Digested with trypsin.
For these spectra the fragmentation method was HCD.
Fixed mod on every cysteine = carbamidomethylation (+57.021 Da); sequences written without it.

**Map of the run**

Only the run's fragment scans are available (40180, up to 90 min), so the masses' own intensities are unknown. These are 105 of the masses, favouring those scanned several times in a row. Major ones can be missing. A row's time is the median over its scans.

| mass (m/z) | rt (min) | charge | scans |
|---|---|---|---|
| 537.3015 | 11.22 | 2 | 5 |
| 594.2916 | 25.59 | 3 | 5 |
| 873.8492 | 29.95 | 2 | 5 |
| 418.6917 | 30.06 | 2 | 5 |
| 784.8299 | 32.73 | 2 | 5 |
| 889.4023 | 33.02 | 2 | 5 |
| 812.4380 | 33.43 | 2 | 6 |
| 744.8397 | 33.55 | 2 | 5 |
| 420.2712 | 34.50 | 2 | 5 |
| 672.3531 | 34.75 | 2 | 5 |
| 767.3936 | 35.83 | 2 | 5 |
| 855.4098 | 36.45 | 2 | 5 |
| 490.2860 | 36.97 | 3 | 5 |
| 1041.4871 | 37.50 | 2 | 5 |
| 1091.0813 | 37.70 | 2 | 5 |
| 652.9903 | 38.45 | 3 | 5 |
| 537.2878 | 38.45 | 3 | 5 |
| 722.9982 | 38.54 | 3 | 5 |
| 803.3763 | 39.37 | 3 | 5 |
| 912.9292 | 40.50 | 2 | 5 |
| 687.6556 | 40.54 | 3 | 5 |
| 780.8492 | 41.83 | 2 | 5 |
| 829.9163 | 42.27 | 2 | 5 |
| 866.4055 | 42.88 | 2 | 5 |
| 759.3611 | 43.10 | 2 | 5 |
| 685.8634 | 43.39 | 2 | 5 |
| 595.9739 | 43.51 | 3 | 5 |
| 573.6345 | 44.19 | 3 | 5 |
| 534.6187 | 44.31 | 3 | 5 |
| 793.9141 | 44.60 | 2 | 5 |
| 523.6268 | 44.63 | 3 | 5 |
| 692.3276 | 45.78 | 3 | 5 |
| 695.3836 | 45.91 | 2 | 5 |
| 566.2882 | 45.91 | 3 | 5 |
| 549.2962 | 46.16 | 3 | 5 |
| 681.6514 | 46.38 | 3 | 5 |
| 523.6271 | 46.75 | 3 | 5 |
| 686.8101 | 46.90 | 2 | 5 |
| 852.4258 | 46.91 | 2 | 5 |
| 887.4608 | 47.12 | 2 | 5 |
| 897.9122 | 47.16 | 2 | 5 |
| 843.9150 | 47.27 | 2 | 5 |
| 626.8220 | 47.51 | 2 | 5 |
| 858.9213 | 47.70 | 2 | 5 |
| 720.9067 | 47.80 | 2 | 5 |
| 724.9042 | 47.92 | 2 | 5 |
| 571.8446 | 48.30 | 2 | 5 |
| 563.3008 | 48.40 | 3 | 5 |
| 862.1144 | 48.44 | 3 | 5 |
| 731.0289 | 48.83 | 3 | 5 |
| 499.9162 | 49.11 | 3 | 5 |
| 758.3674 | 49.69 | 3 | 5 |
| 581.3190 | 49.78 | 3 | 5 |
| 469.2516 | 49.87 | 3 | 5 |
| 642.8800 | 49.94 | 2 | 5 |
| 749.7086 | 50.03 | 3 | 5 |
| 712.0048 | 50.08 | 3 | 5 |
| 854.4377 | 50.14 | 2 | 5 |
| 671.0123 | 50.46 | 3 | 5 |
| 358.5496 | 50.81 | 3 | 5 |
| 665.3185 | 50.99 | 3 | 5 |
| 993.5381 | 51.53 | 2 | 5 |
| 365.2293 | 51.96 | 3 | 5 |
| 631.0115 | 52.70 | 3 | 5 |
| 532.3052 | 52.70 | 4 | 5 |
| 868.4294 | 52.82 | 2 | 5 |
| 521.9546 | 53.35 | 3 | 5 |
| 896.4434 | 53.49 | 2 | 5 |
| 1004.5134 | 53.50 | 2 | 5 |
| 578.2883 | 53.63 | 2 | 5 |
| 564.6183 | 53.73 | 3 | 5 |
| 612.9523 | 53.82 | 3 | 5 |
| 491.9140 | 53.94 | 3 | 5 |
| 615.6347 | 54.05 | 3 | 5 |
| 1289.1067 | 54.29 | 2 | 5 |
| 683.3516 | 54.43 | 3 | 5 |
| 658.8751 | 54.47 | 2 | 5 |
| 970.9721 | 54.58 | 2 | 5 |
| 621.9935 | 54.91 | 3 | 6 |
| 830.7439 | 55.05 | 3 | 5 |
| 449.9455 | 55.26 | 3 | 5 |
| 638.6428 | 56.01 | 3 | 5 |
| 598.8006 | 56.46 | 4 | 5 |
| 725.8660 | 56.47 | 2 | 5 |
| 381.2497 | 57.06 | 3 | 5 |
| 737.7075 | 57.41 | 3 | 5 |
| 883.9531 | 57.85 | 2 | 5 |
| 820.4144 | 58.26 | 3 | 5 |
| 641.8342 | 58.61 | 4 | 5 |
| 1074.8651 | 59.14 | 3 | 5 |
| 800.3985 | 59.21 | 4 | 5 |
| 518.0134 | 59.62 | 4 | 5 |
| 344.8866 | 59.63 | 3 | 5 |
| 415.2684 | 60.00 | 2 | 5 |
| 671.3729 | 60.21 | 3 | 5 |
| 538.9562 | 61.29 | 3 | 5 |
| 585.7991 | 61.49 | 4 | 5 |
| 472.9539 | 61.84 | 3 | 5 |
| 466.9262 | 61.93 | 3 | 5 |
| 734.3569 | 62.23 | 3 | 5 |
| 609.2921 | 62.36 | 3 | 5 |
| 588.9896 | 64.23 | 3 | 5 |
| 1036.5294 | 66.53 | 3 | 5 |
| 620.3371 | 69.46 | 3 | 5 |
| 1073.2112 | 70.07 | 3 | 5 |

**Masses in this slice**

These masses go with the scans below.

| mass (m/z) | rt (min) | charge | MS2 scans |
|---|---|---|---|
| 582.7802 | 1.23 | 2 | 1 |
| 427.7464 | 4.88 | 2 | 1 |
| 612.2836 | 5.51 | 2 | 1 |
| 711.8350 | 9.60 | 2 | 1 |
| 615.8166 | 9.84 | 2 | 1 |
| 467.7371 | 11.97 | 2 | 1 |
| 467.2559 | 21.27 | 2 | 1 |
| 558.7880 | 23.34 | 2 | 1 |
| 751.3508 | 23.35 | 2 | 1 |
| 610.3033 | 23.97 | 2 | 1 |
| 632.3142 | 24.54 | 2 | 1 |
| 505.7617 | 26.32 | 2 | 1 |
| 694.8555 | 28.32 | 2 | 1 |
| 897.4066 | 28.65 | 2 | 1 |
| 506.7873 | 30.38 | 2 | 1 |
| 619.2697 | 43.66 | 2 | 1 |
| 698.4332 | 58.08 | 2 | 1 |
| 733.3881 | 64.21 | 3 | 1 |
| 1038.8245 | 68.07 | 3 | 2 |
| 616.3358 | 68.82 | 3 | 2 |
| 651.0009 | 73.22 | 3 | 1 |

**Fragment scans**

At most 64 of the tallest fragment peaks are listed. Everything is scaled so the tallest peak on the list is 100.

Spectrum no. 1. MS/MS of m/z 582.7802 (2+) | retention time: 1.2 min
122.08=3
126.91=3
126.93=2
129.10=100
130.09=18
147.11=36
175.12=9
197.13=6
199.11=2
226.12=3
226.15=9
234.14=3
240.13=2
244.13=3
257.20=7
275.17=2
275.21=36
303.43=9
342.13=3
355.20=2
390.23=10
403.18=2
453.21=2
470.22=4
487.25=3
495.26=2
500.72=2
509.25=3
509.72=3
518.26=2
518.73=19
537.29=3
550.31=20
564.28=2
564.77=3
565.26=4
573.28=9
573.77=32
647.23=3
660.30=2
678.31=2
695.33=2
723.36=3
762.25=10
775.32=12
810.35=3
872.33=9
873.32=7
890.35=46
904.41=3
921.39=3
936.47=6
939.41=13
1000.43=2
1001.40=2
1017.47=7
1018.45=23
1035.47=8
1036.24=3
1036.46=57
Ions assigned:
  129.10 y1-H2O
  130.09 y1-NH3
  147.11 y1
  226.15 b2
  244.13 y4-H2O++
  257.20 y2-H2O
  275.21 y2
  342.13 int. PED
  355.20 b3
  390.23 y3
  470.22 b4
  487.25 y4-H2O
  500.72 b8-H2O++
  509.72 b8++
  518.73 y8++
  573.77 p-H2O++
  647.23 int. PEDW[+3.9949]D
  660.30 b5
  678.31 y5-NH3
  695.33 y5
  775.32 b6
  810.35 y6
  873.32 b7-NH3
  890.35 b7
  921.39 y7-H2O
  939.41 y7
  1000.43 b8-H2O
  1018.45 b8
  1036.46 y8
ID: KPEDW[+3.9949]DDKK
Confidence in the match: very likely

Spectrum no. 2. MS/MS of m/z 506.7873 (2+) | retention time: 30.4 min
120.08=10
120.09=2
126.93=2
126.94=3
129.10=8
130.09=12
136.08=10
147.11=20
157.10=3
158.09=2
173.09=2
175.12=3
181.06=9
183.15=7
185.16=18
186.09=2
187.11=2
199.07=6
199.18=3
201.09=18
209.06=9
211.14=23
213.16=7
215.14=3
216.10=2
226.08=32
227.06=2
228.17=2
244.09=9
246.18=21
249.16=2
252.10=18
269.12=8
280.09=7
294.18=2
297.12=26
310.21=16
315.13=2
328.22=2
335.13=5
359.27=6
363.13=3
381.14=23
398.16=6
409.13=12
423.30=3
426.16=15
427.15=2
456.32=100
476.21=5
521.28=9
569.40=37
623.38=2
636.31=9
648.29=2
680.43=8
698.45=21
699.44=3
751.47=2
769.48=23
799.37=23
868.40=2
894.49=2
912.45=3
Ions assigned:
  129.10 y1-H2O
  130.09 y1-NH3
  147.11 y1
  158.09 int. NA-CO
  173.09 int. AE-CO
  183.15 int. IP-CO
  185.16 int. LV-CO
  186.09 int. NA
  201.09 int. AE
  211.14 int. IP
  213.16 int. LV
  216.10 a2
  226.08 b2-H2O
  227.06 b2-NH3
  228.17 y2-H2O
  244.09 b2
  246.18 y2
  297.12 b3-H2O
  310.21 int. PLV
  315.13 b3
  359.27 y3
  423.30 int. IPLV
  426.16 b4-H2O
  456.32 y4
  569.40 y5
  680.43 y6-H2O
  698.45 y6
  751.47 y7-H2O
  769.48 y7
ID: ENAEIPLVK
Confidence in the match: near certain

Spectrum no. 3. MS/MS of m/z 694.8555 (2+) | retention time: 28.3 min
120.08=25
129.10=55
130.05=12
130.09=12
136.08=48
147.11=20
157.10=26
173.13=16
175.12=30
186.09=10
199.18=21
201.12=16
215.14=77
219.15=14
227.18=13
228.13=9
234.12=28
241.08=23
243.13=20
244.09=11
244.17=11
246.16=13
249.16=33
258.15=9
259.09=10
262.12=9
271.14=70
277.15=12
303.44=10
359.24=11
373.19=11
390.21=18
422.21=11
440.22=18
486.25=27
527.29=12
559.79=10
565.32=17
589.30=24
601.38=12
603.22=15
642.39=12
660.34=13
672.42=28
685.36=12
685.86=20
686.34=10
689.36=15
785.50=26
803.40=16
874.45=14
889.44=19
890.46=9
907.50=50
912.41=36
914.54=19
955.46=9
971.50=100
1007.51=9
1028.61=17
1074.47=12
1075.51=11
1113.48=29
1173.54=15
Ions assigned:
  130.05 b1
  175.12 y1
  241.08 b2-H2O
  246.16 y2
  259.09 b2
  359.24 y3
  601.38 y5
  672.42 y6
  685.86 p-H2O++
  686.34 p-NH3++
  785.50 y7
  914.54 y8
ID: [+42.0106]-SETDELANKLAR
Confidence in the match: near certain

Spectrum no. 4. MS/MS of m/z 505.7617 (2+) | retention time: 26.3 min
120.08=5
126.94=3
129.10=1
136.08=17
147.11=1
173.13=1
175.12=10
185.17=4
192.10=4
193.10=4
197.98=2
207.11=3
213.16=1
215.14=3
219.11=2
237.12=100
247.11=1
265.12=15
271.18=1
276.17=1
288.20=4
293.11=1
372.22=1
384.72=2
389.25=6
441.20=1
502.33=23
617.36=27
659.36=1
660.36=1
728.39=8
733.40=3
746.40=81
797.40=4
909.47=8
Ions assigned:
  136.08 immonium Y
  175.12 y1
  215.14 int. LT
  237.12 a2
  247.11 b2-H2O
  265.12 b2
  271.18 y2-NH3
  288.20 y2
  293.11 int. YE
  372.22 y3-NH3
  389.25 y3
  502.33 y4
  617.36 y5
  728.39 y6-H2O
  746.40 y6
  909.47 y7
ID: TYEDLTIR
Confidence in the match: near certain

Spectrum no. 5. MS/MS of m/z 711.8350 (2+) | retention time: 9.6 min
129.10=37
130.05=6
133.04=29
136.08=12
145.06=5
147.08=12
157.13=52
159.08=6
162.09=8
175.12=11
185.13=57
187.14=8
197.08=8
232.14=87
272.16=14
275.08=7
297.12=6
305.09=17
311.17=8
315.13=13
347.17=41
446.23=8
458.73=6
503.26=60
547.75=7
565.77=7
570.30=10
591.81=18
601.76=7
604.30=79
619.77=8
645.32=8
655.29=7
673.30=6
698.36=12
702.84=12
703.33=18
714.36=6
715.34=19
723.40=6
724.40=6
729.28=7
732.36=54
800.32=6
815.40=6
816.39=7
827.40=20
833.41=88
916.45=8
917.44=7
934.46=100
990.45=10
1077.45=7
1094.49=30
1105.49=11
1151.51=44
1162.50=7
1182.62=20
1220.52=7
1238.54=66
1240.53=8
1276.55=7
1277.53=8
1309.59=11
Ions assigned:
  133.04 immonium C(cam)
  145.06 int. SG
  157.13 a2
  159.08 int. AS
  175.12 y1
  185.13 b2
  232.14 y2
  272.16 b3
  305.09 int. SGC
  311.17 b4-H2O
  347.17 y3
  446.23 y4
  458.73 y9-H2O++
  503.26 y5
  547.75 y10++
  604.30 y6
  619.77 y12++
  655.29 y13++
  673.30 b7-H2O
  702.84 p-H2O++
  703.33 p-NH3++
  714.36 y7-H2O
  715.34 y7-NH3
  732.36 y7
  815.40 y8-H2O
  816.39 y8-NH3
  833.41 y8
  916.45 y9-H2O
  917.44 y9-NH3
  934.46 y9
  1094.49 y10
  1151.51 y11
  1238.54 y12
  1309.59 y13
ID: LASGCTTQTGVDGR
Confidence in the match: near certain

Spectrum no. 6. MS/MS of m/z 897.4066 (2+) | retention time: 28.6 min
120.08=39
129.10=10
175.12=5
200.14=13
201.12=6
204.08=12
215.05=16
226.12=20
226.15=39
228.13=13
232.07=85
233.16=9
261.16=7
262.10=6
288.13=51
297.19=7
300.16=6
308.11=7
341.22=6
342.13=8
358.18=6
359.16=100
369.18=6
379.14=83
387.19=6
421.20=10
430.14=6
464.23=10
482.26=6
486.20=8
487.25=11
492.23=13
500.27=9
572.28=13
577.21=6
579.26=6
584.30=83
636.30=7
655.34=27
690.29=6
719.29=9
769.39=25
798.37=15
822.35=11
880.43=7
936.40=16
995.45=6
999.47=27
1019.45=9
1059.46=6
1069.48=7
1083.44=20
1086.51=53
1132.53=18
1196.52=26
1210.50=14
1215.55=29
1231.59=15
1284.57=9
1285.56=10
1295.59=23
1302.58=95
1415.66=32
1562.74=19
Ions assigned:
  120.08 immonium F
  201.12 int. LS
  204.08 a2
  226.12 int. PQ
  226.15 int. PK
  232.07 b2
  233.16 int. FL-CO
  261.16 int. FL
  262.10 y2
  297.19 int. APK
  308.11 int. CF
  342.13 y3-NH3
  359.16 y3
  379.14 b3
  464.23 a4
  487.25 y4
  492.23 b4
  579.26 b5
  584.30 y5
  655.34 y6
  690.29 b6-H2O
  769.39 y7
  999.47 y9
  1069.48 y10-NH3
  1086.51 y10
  1210.50 b11
  1215.55 y11
  1284.57 y12-H2O
  1285.56 y12-NH3
  1302.58 y12
  1415.66 y13
  1562.74 y14
ID: ACFLSESTENAPKPQD
Confidence in the match: near certain

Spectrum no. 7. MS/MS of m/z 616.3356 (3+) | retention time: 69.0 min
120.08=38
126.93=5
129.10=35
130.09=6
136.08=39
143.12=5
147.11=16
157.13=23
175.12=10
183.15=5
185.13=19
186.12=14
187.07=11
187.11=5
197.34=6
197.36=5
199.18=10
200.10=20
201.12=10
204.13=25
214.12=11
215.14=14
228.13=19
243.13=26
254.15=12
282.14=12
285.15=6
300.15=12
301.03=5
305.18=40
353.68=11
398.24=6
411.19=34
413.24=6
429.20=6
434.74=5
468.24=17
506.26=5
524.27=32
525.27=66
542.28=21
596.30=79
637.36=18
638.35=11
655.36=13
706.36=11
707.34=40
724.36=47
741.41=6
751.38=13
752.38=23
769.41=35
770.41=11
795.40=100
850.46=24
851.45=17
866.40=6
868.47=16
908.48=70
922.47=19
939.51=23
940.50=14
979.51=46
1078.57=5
Ions assigned:
  129.10 y1-H2O
  130.09 y1-NH3
  136.08 immonium Y
  147.11 y1
  157.13 int. AI-CO
  185.13 int. AI
  186.12 y2-H2O
  187.07 b2
  187.11 y2-NH3
  200.10 int. AQ
  204.13 y2
  214.12 int. NV
  215.14 int. LE-CO
  228.13 int. LN
  243.13 int. LE
  282.14 b3-H2O
  285.15 int. NVA
  300.15 b3
  305.18 y3
  353.68 y7-H2O++
  398.24 int. LNVA
  411.19 b4-H2O
  413.24 int. GLEL
  429.20 b4
  468.24 y4
  524.27 b5-H2O
  525.27 y5
  542.28 b5
  596.30 y6
  637.36 b6-H2O
  655.36 b6
  706.36 y7-H2O
  707.34 y7-NH3
  724.36 y7
  741.41 a7
  752.38 b7-NH3
  769.41 b7
  795.40 y8
  850.46 b8-H2O
  851.45 b8-NH3
  868.47 b8
  908.48 y9
  939.51 b9
  979.51 y10
ID: EGLELLNVAIAQAGYTGK
Confidence in the match: near certain

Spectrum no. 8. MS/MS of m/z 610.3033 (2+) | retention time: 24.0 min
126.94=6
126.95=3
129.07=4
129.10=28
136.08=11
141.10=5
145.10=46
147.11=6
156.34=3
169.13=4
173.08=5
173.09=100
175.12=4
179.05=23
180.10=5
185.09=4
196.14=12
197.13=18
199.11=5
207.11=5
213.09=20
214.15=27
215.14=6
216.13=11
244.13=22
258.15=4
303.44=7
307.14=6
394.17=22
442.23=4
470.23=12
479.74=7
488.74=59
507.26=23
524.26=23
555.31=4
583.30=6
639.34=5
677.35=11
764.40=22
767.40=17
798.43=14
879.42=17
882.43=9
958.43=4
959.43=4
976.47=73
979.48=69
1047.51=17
Ions assigned:
  145.10 a2
  173.09 b2
  179.05 y1
  185.09 int. PD-CO
  213.09 int. PD
  216.13 a3
  244.13 b3
  258.15 int. SGL
  307.14 y2
  394.17 y3
  470.23 int. PDSGL
  479.74 y9-H2O++
  488.74 y9++
  507.26 y4
  524.26 y10++
  583.30 int. PDSGLL
  677.35 y6
  764.40 y7
  879.42 y8
  976.47 y9
  1047.51 y10
ID: TAAPDSGLLSKC
Confidence in the match: near certain

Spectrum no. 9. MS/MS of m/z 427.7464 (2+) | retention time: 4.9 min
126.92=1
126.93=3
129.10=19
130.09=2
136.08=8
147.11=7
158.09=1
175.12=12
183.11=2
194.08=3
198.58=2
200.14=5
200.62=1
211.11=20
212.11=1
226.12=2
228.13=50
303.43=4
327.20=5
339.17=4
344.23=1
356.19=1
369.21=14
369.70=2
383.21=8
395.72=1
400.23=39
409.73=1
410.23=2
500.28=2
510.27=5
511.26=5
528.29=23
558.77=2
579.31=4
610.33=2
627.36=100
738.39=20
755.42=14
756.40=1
Ions assigned:
  158.09 y1-NH3
  175.12 y1
  200.14 a2
  211.11 b2-NH3
  212.11 b2-NH3 13C
  226.12 int. QP
  228.13 b2
  327.20 b3
  356.19 int. QVQ
  383.21 y3-NH3
  400.23 y3
  510.27 y4-H2O
  511.26 y4-NH3
  528.29 y4
  610.33 y5-NH3
  627.36 y5
  738.39 y6-NH3
  755.42 y6
ID: VQVQPQR
Confidence in the match: very likely

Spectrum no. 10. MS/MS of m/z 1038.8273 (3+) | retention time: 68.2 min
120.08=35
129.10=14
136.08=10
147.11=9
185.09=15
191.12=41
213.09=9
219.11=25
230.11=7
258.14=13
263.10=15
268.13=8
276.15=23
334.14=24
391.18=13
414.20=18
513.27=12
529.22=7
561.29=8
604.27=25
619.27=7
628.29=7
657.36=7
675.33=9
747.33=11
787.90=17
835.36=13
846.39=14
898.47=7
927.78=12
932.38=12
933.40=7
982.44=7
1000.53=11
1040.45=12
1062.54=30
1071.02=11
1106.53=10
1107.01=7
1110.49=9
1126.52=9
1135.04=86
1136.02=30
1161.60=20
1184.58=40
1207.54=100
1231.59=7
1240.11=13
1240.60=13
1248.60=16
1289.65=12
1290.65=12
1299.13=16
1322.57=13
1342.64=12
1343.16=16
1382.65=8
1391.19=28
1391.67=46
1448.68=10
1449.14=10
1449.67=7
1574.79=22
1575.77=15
Ions assigned:
  120.08 immonium F
  129.10 y1-H2O
  147.11 y1
  185.09 int. PS
  191.12 a2
  213.09 int. DP
  219.11 b2
  230.11 int. TQ
  258.14 y2-H2O
  263.10 int. FD
  276.15 y2
  334.14 b3
  391.18 y3
  414.20 int. PSTQ
  513.27 int. PSTQV
  561.29 y5
  604.27 y11++
  619.27 b6
  675.33 y6
  747.33 b7
  835.36 y7
  846.39 b8
  927.78 y26+++
  982.44 y8
  1071.02 y19++
  1106.53 y20++
  1110.49 y10
  1126.52 y21-NH3++
  1135.04 y21++
  1184.58 y22++
  1207.54 y11
  1231.59 b12
  1248.60 y23++
  1299.13 y24++
  1322.57 y12
  1342.64 y25++
  1382.65 y26-NH3++
  1391.19 y26++
  1448.68 y27++
ID: AFDPSTQVGATRPLGFFDPAGFCNGIDEK
Confidence in the match: near certain

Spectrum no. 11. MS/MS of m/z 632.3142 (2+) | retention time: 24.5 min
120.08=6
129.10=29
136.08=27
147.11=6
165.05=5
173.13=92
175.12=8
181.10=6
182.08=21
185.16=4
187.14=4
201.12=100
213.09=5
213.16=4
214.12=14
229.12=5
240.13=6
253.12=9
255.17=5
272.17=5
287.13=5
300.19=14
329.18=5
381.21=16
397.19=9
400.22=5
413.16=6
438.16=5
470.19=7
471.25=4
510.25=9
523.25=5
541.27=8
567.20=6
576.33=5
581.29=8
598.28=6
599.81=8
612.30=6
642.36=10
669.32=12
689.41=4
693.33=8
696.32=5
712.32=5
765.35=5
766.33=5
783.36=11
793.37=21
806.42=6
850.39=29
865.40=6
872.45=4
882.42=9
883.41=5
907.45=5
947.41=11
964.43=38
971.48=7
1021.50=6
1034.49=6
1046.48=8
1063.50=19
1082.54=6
Ions assigned:
  136.08 immonium Y
  173.13 a2
  182.08 y1
  185.16 int. LV-CO
  201.12 b2
  213.09 int. PD
  213.16 int. LV
  214.12 int. VN
  253.12 y2
  300.19 b3
  329.18 int. AEK
  381.21 y3
  397.19 y7++
  400.22 int. AEKA
  413.16 int. PDAE
  471.25 b5
  510.25 y4
  523.25 y10-H2O++
  581.29 y5
  696.32 y6
  793.37 y7
  850.39 y8
  865.40 b9-H2O
  883.41 b9
  947.41 y9-NH3
  964.43 y9
  1046.48 y10-NH3
  1063.50 y10
  1082.54 b11
ID: SLVNGPDAEKAY
Confidence in the match: near certain

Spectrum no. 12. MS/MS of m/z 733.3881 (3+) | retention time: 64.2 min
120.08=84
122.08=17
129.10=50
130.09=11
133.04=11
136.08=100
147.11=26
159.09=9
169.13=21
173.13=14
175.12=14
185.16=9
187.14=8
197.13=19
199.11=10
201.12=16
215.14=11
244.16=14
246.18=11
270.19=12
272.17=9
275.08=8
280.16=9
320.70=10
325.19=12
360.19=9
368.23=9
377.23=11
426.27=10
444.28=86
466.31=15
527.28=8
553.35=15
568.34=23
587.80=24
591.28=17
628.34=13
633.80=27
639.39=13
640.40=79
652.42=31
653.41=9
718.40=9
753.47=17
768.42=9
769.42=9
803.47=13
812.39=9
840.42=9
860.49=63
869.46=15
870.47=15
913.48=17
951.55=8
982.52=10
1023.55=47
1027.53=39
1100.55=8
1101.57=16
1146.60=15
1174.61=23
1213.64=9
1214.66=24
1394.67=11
Ions assigned:
  120.08 immonium F
  129.10 y1-H2O
  130.09 y1-NH3
  133.04 immonium C(cam)
  136.08 immonium Y
  147.11 y1
  169.13 int. PV-CO
  173.13 int. VT-CO
  175.12 b3-H2O++
  197.13 int. PV
  199.11 int. PT
  201.12 int. VT
  246.18 y2
  270.19 b2
  275.08 int. CN
  320.70 y6++
  360.19 int. YPV
  368.23 b7-H2O++
  377.23 b7++
  426.27 y4-H2O
  444.28 y4
  466.31 b4
  553.35 b5
  587.80 b10++
  640.40 y6
  652.42 b6
  753.47 b7
  803.47 y7
  860.49 y8
  1023.55 y9
  1027.53 b9
  1146.60 a10
  1174.61 b10
  1394.67 b12
ID: RIPVSVTCNFYGYPVPTVK via the M+1 peak
Confidence in the match: near certain

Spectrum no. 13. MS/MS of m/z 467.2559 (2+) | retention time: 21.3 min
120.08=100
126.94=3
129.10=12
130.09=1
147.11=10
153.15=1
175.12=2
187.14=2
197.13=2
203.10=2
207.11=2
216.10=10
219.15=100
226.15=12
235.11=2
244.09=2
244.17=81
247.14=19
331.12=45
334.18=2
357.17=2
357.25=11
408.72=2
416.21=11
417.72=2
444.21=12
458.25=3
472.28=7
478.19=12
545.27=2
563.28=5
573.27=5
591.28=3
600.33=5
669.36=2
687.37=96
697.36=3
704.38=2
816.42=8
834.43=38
Ions assigned:
  120.08 immonium F
  129.10 y1-H2O
  130.09 y1-NH3
  147.11 y1
  207.11 int. FS-CO
  216.10 int. SQ
  219.15 a2
  226.15 y2-H2O
  235.11 int. FS
  244.09 int. QD
  244.17 y2
  247.14 b2
  331.12 int. SQD
  334.18 b3
  357.17 int. QDI
  357.25 y3
  408.72 y7-H2O++
  417.72 y7++
  444.21 int. SQDI
  458.25 p-H2O++
  472.28 y4
  478.19 int. FSQD
  600.33 y5
  669.36 y6-H2O
  687.37 y6
  816.42 y7-H2O
  834.43 y7
ID: VFSQDIPK
Confidence in the match: near certain

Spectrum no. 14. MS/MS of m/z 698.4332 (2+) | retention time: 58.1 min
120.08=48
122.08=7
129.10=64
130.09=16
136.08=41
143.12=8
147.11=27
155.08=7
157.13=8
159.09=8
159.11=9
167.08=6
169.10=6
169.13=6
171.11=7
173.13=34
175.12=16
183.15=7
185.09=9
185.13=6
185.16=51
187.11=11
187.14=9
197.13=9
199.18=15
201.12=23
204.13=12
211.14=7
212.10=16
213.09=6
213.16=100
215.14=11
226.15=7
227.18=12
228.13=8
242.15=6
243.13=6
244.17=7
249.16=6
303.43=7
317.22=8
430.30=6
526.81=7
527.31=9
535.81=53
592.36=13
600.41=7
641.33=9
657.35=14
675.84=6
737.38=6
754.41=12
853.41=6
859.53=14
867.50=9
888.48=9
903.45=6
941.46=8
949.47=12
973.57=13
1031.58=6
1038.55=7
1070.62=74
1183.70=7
Ions assigned:
  129.10 y1-H2O
  130.09 y1-NH3
  143.12 int. GL-CO
  147.11 y1
  171.11 int. GL
  183.15 int. IP-CO
  185.16 a2
  187.11 y2-NH3
  199.18 int. LI-CO
  204.13 y2
  211.14 int. IP
  212.10 int. PN
  213.16 b2
  227.18 int. LI
  242.15 int. AGL
  317.22 y3
  430.30 y4
  526.81 y11-H2O++
  527.31 y11-H2O++ 13C
  535.81 y11++
  592.36 y12++
  600.41 y6
  859.53 y9
  973.57 y10
  1070.62 y11
  1183.70 y12
ID: IVIPNSTAGLIIGK
Confidence in the match: near certain

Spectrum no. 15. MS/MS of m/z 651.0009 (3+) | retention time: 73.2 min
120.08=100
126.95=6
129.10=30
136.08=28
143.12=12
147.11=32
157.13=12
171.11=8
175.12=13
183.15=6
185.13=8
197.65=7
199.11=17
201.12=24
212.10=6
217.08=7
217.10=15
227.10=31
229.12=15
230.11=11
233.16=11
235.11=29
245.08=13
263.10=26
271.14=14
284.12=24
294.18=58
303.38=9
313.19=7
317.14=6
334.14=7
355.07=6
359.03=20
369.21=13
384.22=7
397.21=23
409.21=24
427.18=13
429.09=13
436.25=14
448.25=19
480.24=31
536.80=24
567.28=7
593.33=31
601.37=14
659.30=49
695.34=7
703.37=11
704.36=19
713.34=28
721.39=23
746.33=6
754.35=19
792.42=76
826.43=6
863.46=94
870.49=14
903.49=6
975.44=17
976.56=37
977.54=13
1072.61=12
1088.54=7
Ions assigned:
  120.08 immonium F
  129.10 y1-H2O
  143.12 int. GL-CO
  147.11 y1
  157.13 int. IA-CO
  171.11 int. GL
  185.13 int. IA
  199.11 int. PE-CO
  201.12 int. LS
  212.10 int. TQ-H2O
  227.10 int. PE
  230.11 int. TQ
  235.11 a2
  263.10 b2
  271.14 int. AAQ
  284.12 int. PEG
  294.18 y2
  313.19 int. QIA
  317.14 int. STQ
  334.14 int. ADF
  384.22 int. QIAA
  397.21 int. PEGL
  409.21 y3
  480.24 y4
  593.33 y5
  659.30 b6
  704.36 y6-NH3
  721.39 y6
  746.33 b7
  792.42 y7
  863.46 y8
  975.44 b9
  976.56 y9
ID: FDPEGLSTQIAAQIADFK
Confidence in the match: near certain

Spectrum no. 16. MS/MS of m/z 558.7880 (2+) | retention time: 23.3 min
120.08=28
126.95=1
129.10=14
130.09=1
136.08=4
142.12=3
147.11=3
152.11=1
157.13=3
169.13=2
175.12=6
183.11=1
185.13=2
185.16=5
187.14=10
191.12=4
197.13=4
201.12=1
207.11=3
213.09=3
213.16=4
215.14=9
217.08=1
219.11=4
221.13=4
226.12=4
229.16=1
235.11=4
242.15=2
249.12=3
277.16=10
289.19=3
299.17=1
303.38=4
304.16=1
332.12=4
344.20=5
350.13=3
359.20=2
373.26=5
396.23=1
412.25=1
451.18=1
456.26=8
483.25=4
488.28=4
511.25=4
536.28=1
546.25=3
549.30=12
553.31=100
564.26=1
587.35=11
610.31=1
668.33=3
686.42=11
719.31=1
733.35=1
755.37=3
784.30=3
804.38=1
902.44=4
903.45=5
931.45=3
Ions assigned:
  120.08 immonium F
  175.12 y1
  187.14 a2
  197.13 b2-H2O
  207.11 int. FS-CO
  213.09 int. DP
  215.14 b2
  221.13 int. TF-CO
  235.11 int. FS
  249.12 int. TF
  277.16 y5++
  332.12 int. FSD-H2O
  344.20 b3-H2O
  350.13 int. FSD
  359.20 y3
  451.18 int. TFSD
  456.26 y4
  536.28 y5-NH3
  546.25 b5-H2O
  553.31 y5
  564.26 b5
  668.33 y6
  755.37 y7
  902.44 y8
ID: LTFSDPPPSR
Confidence in the match: near certain

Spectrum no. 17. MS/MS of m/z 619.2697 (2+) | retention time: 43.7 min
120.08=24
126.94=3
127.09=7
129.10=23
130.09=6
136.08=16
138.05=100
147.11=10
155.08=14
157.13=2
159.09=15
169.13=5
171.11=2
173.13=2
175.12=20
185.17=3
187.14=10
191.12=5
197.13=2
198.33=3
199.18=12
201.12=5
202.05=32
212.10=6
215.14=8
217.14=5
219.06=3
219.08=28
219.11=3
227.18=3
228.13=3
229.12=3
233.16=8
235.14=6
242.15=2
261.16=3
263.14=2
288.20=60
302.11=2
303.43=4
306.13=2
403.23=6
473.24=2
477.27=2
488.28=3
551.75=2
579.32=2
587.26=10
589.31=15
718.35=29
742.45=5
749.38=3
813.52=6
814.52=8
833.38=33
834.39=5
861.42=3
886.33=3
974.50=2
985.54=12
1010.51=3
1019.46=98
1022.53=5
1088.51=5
Ions assigned:
  155.08 b2-CH4SO
  159.09 immonium W
  175.12 y1
  201.12 int. DL-CO
  219.08 b2
  229.12 int. DL
  288.20 y2
  302.11 int. WD
  403.23 y3
  589.31 y4
  718.35 y5
  833.38 y6
  1019.46 y7
ID: AM[+15.9949]WDEWDLR
Confidence in the match: near certain

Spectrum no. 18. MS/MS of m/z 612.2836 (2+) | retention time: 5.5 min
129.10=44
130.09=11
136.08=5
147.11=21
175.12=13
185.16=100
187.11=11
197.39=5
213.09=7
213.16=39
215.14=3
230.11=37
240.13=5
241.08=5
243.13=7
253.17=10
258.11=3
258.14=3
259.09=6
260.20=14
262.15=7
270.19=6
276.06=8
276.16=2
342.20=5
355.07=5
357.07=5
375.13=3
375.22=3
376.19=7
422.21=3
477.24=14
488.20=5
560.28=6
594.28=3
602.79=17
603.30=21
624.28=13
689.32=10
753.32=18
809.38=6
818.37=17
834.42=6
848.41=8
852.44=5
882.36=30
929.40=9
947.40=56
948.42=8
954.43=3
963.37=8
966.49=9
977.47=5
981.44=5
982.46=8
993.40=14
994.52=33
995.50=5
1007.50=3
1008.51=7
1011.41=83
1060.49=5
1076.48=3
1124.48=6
Ions assigned:
  175.12 y1
  185.16 a2
  213.16 b2
  215.14 int. IE-CO
  241.08 int. EE-H2O
  243.13 int. IE
  259.09 int. EE
  262.15 y2
  342.20 b3
  376.19 y3
  477.24 y4
  560.28 y5-CH4SO
  624.28 y5
  689.32 y6-CH4SO
  753.32 y6
  818.37 y7-CH4SO
  882.36 y7
  947.40 y8-CH4SO
  993.40 y8-H2O
  1011.41 y8
  1060.49 y9-CH4SO
  1124.48 y9
ID: VIEEEM[+15.9949]TNSR
Confidence in the match: near certain

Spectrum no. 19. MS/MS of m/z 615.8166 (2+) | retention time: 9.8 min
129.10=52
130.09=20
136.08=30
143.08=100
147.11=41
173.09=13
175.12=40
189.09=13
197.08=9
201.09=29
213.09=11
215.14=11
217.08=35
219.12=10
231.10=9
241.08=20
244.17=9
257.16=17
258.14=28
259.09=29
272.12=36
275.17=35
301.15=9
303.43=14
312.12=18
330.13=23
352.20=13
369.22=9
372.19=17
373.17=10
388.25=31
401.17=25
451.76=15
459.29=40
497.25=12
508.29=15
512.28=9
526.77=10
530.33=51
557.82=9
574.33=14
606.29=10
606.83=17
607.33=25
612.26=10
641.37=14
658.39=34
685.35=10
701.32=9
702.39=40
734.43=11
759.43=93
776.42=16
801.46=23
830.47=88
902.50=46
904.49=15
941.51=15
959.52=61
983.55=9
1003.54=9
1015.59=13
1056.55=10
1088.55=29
Ions assigned:
  129.10 y1-H2O
  130.09 y1-NH3
  143.08 b2
  147.11 y1
  173.09 int. AT
  201.09 int. AE
  231.10 int. EE-CO
  241.08 int. EE-H2O
  257.16 y2-H2O
  258.14 y2-NH3
  259.09 int. EE
  272.12 b3
  275.17 y2
  301.15 int. ATQ
  312.12 int. AEE-H2O
  330.13 int. AEE
  372.19 int. ATQA
  373.17 a4
  388.25 y3
  401.17 b4
  459.29 y4
  530.33 y5
  641.37 y6-NH3
  658.39 y6
  701.32 b7
  759.43 y7
  830.47 y8
  941.51 y9-H2O
  959.52 y9
  1088.55 y10
ID: AAEEATQAAIQK
Confidence in the match: very likely

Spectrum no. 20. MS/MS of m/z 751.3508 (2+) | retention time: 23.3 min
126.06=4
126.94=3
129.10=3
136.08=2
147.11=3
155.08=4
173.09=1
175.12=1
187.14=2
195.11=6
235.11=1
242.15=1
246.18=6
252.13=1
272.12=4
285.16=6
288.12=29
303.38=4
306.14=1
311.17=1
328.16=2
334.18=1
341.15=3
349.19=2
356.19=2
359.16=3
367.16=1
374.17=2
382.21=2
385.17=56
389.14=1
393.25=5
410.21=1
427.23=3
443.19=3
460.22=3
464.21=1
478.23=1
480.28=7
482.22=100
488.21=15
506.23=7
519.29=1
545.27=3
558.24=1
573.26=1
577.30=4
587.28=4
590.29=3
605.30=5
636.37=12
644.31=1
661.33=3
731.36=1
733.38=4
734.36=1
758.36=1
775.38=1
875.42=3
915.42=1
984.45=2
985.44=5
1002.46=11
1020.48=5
Ions assigned:
  129.10 a2
  136.08 immonium Y
  155.08 int. PG
  195.11 int. PP
  235.11 int. AY
  252.13 int. PPG
  285.16 b3
  288.12 y3
  306.14 int. AAY
  328.16 int. GQAA
  349.19 int. PPPG
  356.19 b4
  367.16 y4-H2O
  385.17 y4
  410.21 b5-NH3
  427.23 b5
  464.21 y5-H2O
  482.22 y5
  573.26 b6-NH3
  590.29 b6
  644.31 b7-NH3
  661.33 b7
  915.42 b10-H2O
  1002.46 b11-H2O
  1020.48 b11
ID: VGQAAYANTGSPPPGD
Confidence in the match: near certain

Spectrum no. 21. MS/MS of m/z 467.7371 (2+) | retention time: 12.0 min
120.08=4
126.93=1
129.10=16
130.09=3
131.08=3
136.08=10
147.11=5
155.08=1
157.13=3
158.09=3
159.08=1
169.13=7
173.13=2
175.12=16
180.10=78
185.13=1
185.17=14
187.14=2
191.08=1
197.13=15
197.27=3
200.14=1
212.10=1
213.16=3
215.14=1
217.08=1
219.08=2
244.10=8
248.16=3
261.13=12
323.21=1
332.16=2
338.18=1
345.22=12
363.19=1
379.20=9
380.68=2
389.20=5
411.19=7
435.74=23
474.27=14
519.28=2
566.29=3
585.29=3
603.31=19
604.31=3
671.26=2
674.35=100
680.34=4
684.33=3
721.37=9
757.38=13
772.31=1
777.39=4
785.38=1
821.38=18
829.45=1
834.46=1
Ions assigned:
  158.09 y1-NH3
  175.12 y1
  191.08 int. M[+15.9949]A-CO
  197.13 b2-CH4SO
  219.08 int. M[+15.9949]A
  261.13 b2
  332.16 b3
  345.22 y3
  379.20 y7-CH4SO++
  411.19 y7++
  435.74 p-CH4SO++
  474.27 y4
  585.29 y5-H2O
  603.31 y5
  674.35 y6
  757.38 y7-CH4SO
  821.38 y7
ID: LM[+15.9949]AEEGIR
Confidence in the match: near certain

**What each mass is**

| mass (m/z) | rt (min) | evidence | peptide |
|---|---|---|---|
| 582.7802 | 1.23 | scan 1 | KPEDW[+3.9949]DDKK |
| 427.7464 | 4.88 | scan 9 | VQVQPQR |
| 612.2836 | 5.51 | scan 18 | VIEEEM[+15.9949]TNSR |
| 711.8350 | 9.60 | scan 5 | LASGCTTQTGVDGR |
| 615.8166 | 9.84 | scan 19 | AAEEATQAAIQK |
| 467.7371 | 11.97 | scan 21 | LM[+15.9949]AEEGIR |
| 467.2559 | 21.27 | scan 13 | VFSQDIPK |
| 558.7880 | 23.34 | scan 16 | LTFSDPPPSR |
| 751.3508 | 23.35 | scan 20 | VGQAAYANTGSPPPGD |
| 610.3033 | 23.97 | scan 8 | TAAPDSGLLSKC |
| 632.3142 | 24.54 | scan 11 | SLVNGPDAEKAY |
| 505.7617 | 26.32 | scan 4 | TYEDLTIR |
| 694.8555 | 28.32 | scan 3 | [+42.0106]-SETDELANKLAR |
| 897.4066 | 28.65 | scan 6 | ACFLSESTENAPKPQD |
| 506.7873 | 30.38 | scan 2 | ENAEIPLVK |
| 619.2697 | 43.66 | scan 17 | AM[+15.9949]WDEWDLR |
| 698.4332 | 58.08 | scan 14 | IVIPNSTAGLIIGK |
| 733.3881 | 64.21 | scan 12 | RIPVSVTCNFYGYPVPTVK via the M+1 peak |
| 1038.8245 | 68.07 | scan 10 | AFDPSTQVGATRPLGFFDPAGFCNGIDEK |
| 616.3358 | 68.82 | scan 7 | EGLELLNVAIAQAGYTGK |
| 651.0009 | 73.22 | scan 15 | FDPEGLSTQIAAQIADFK |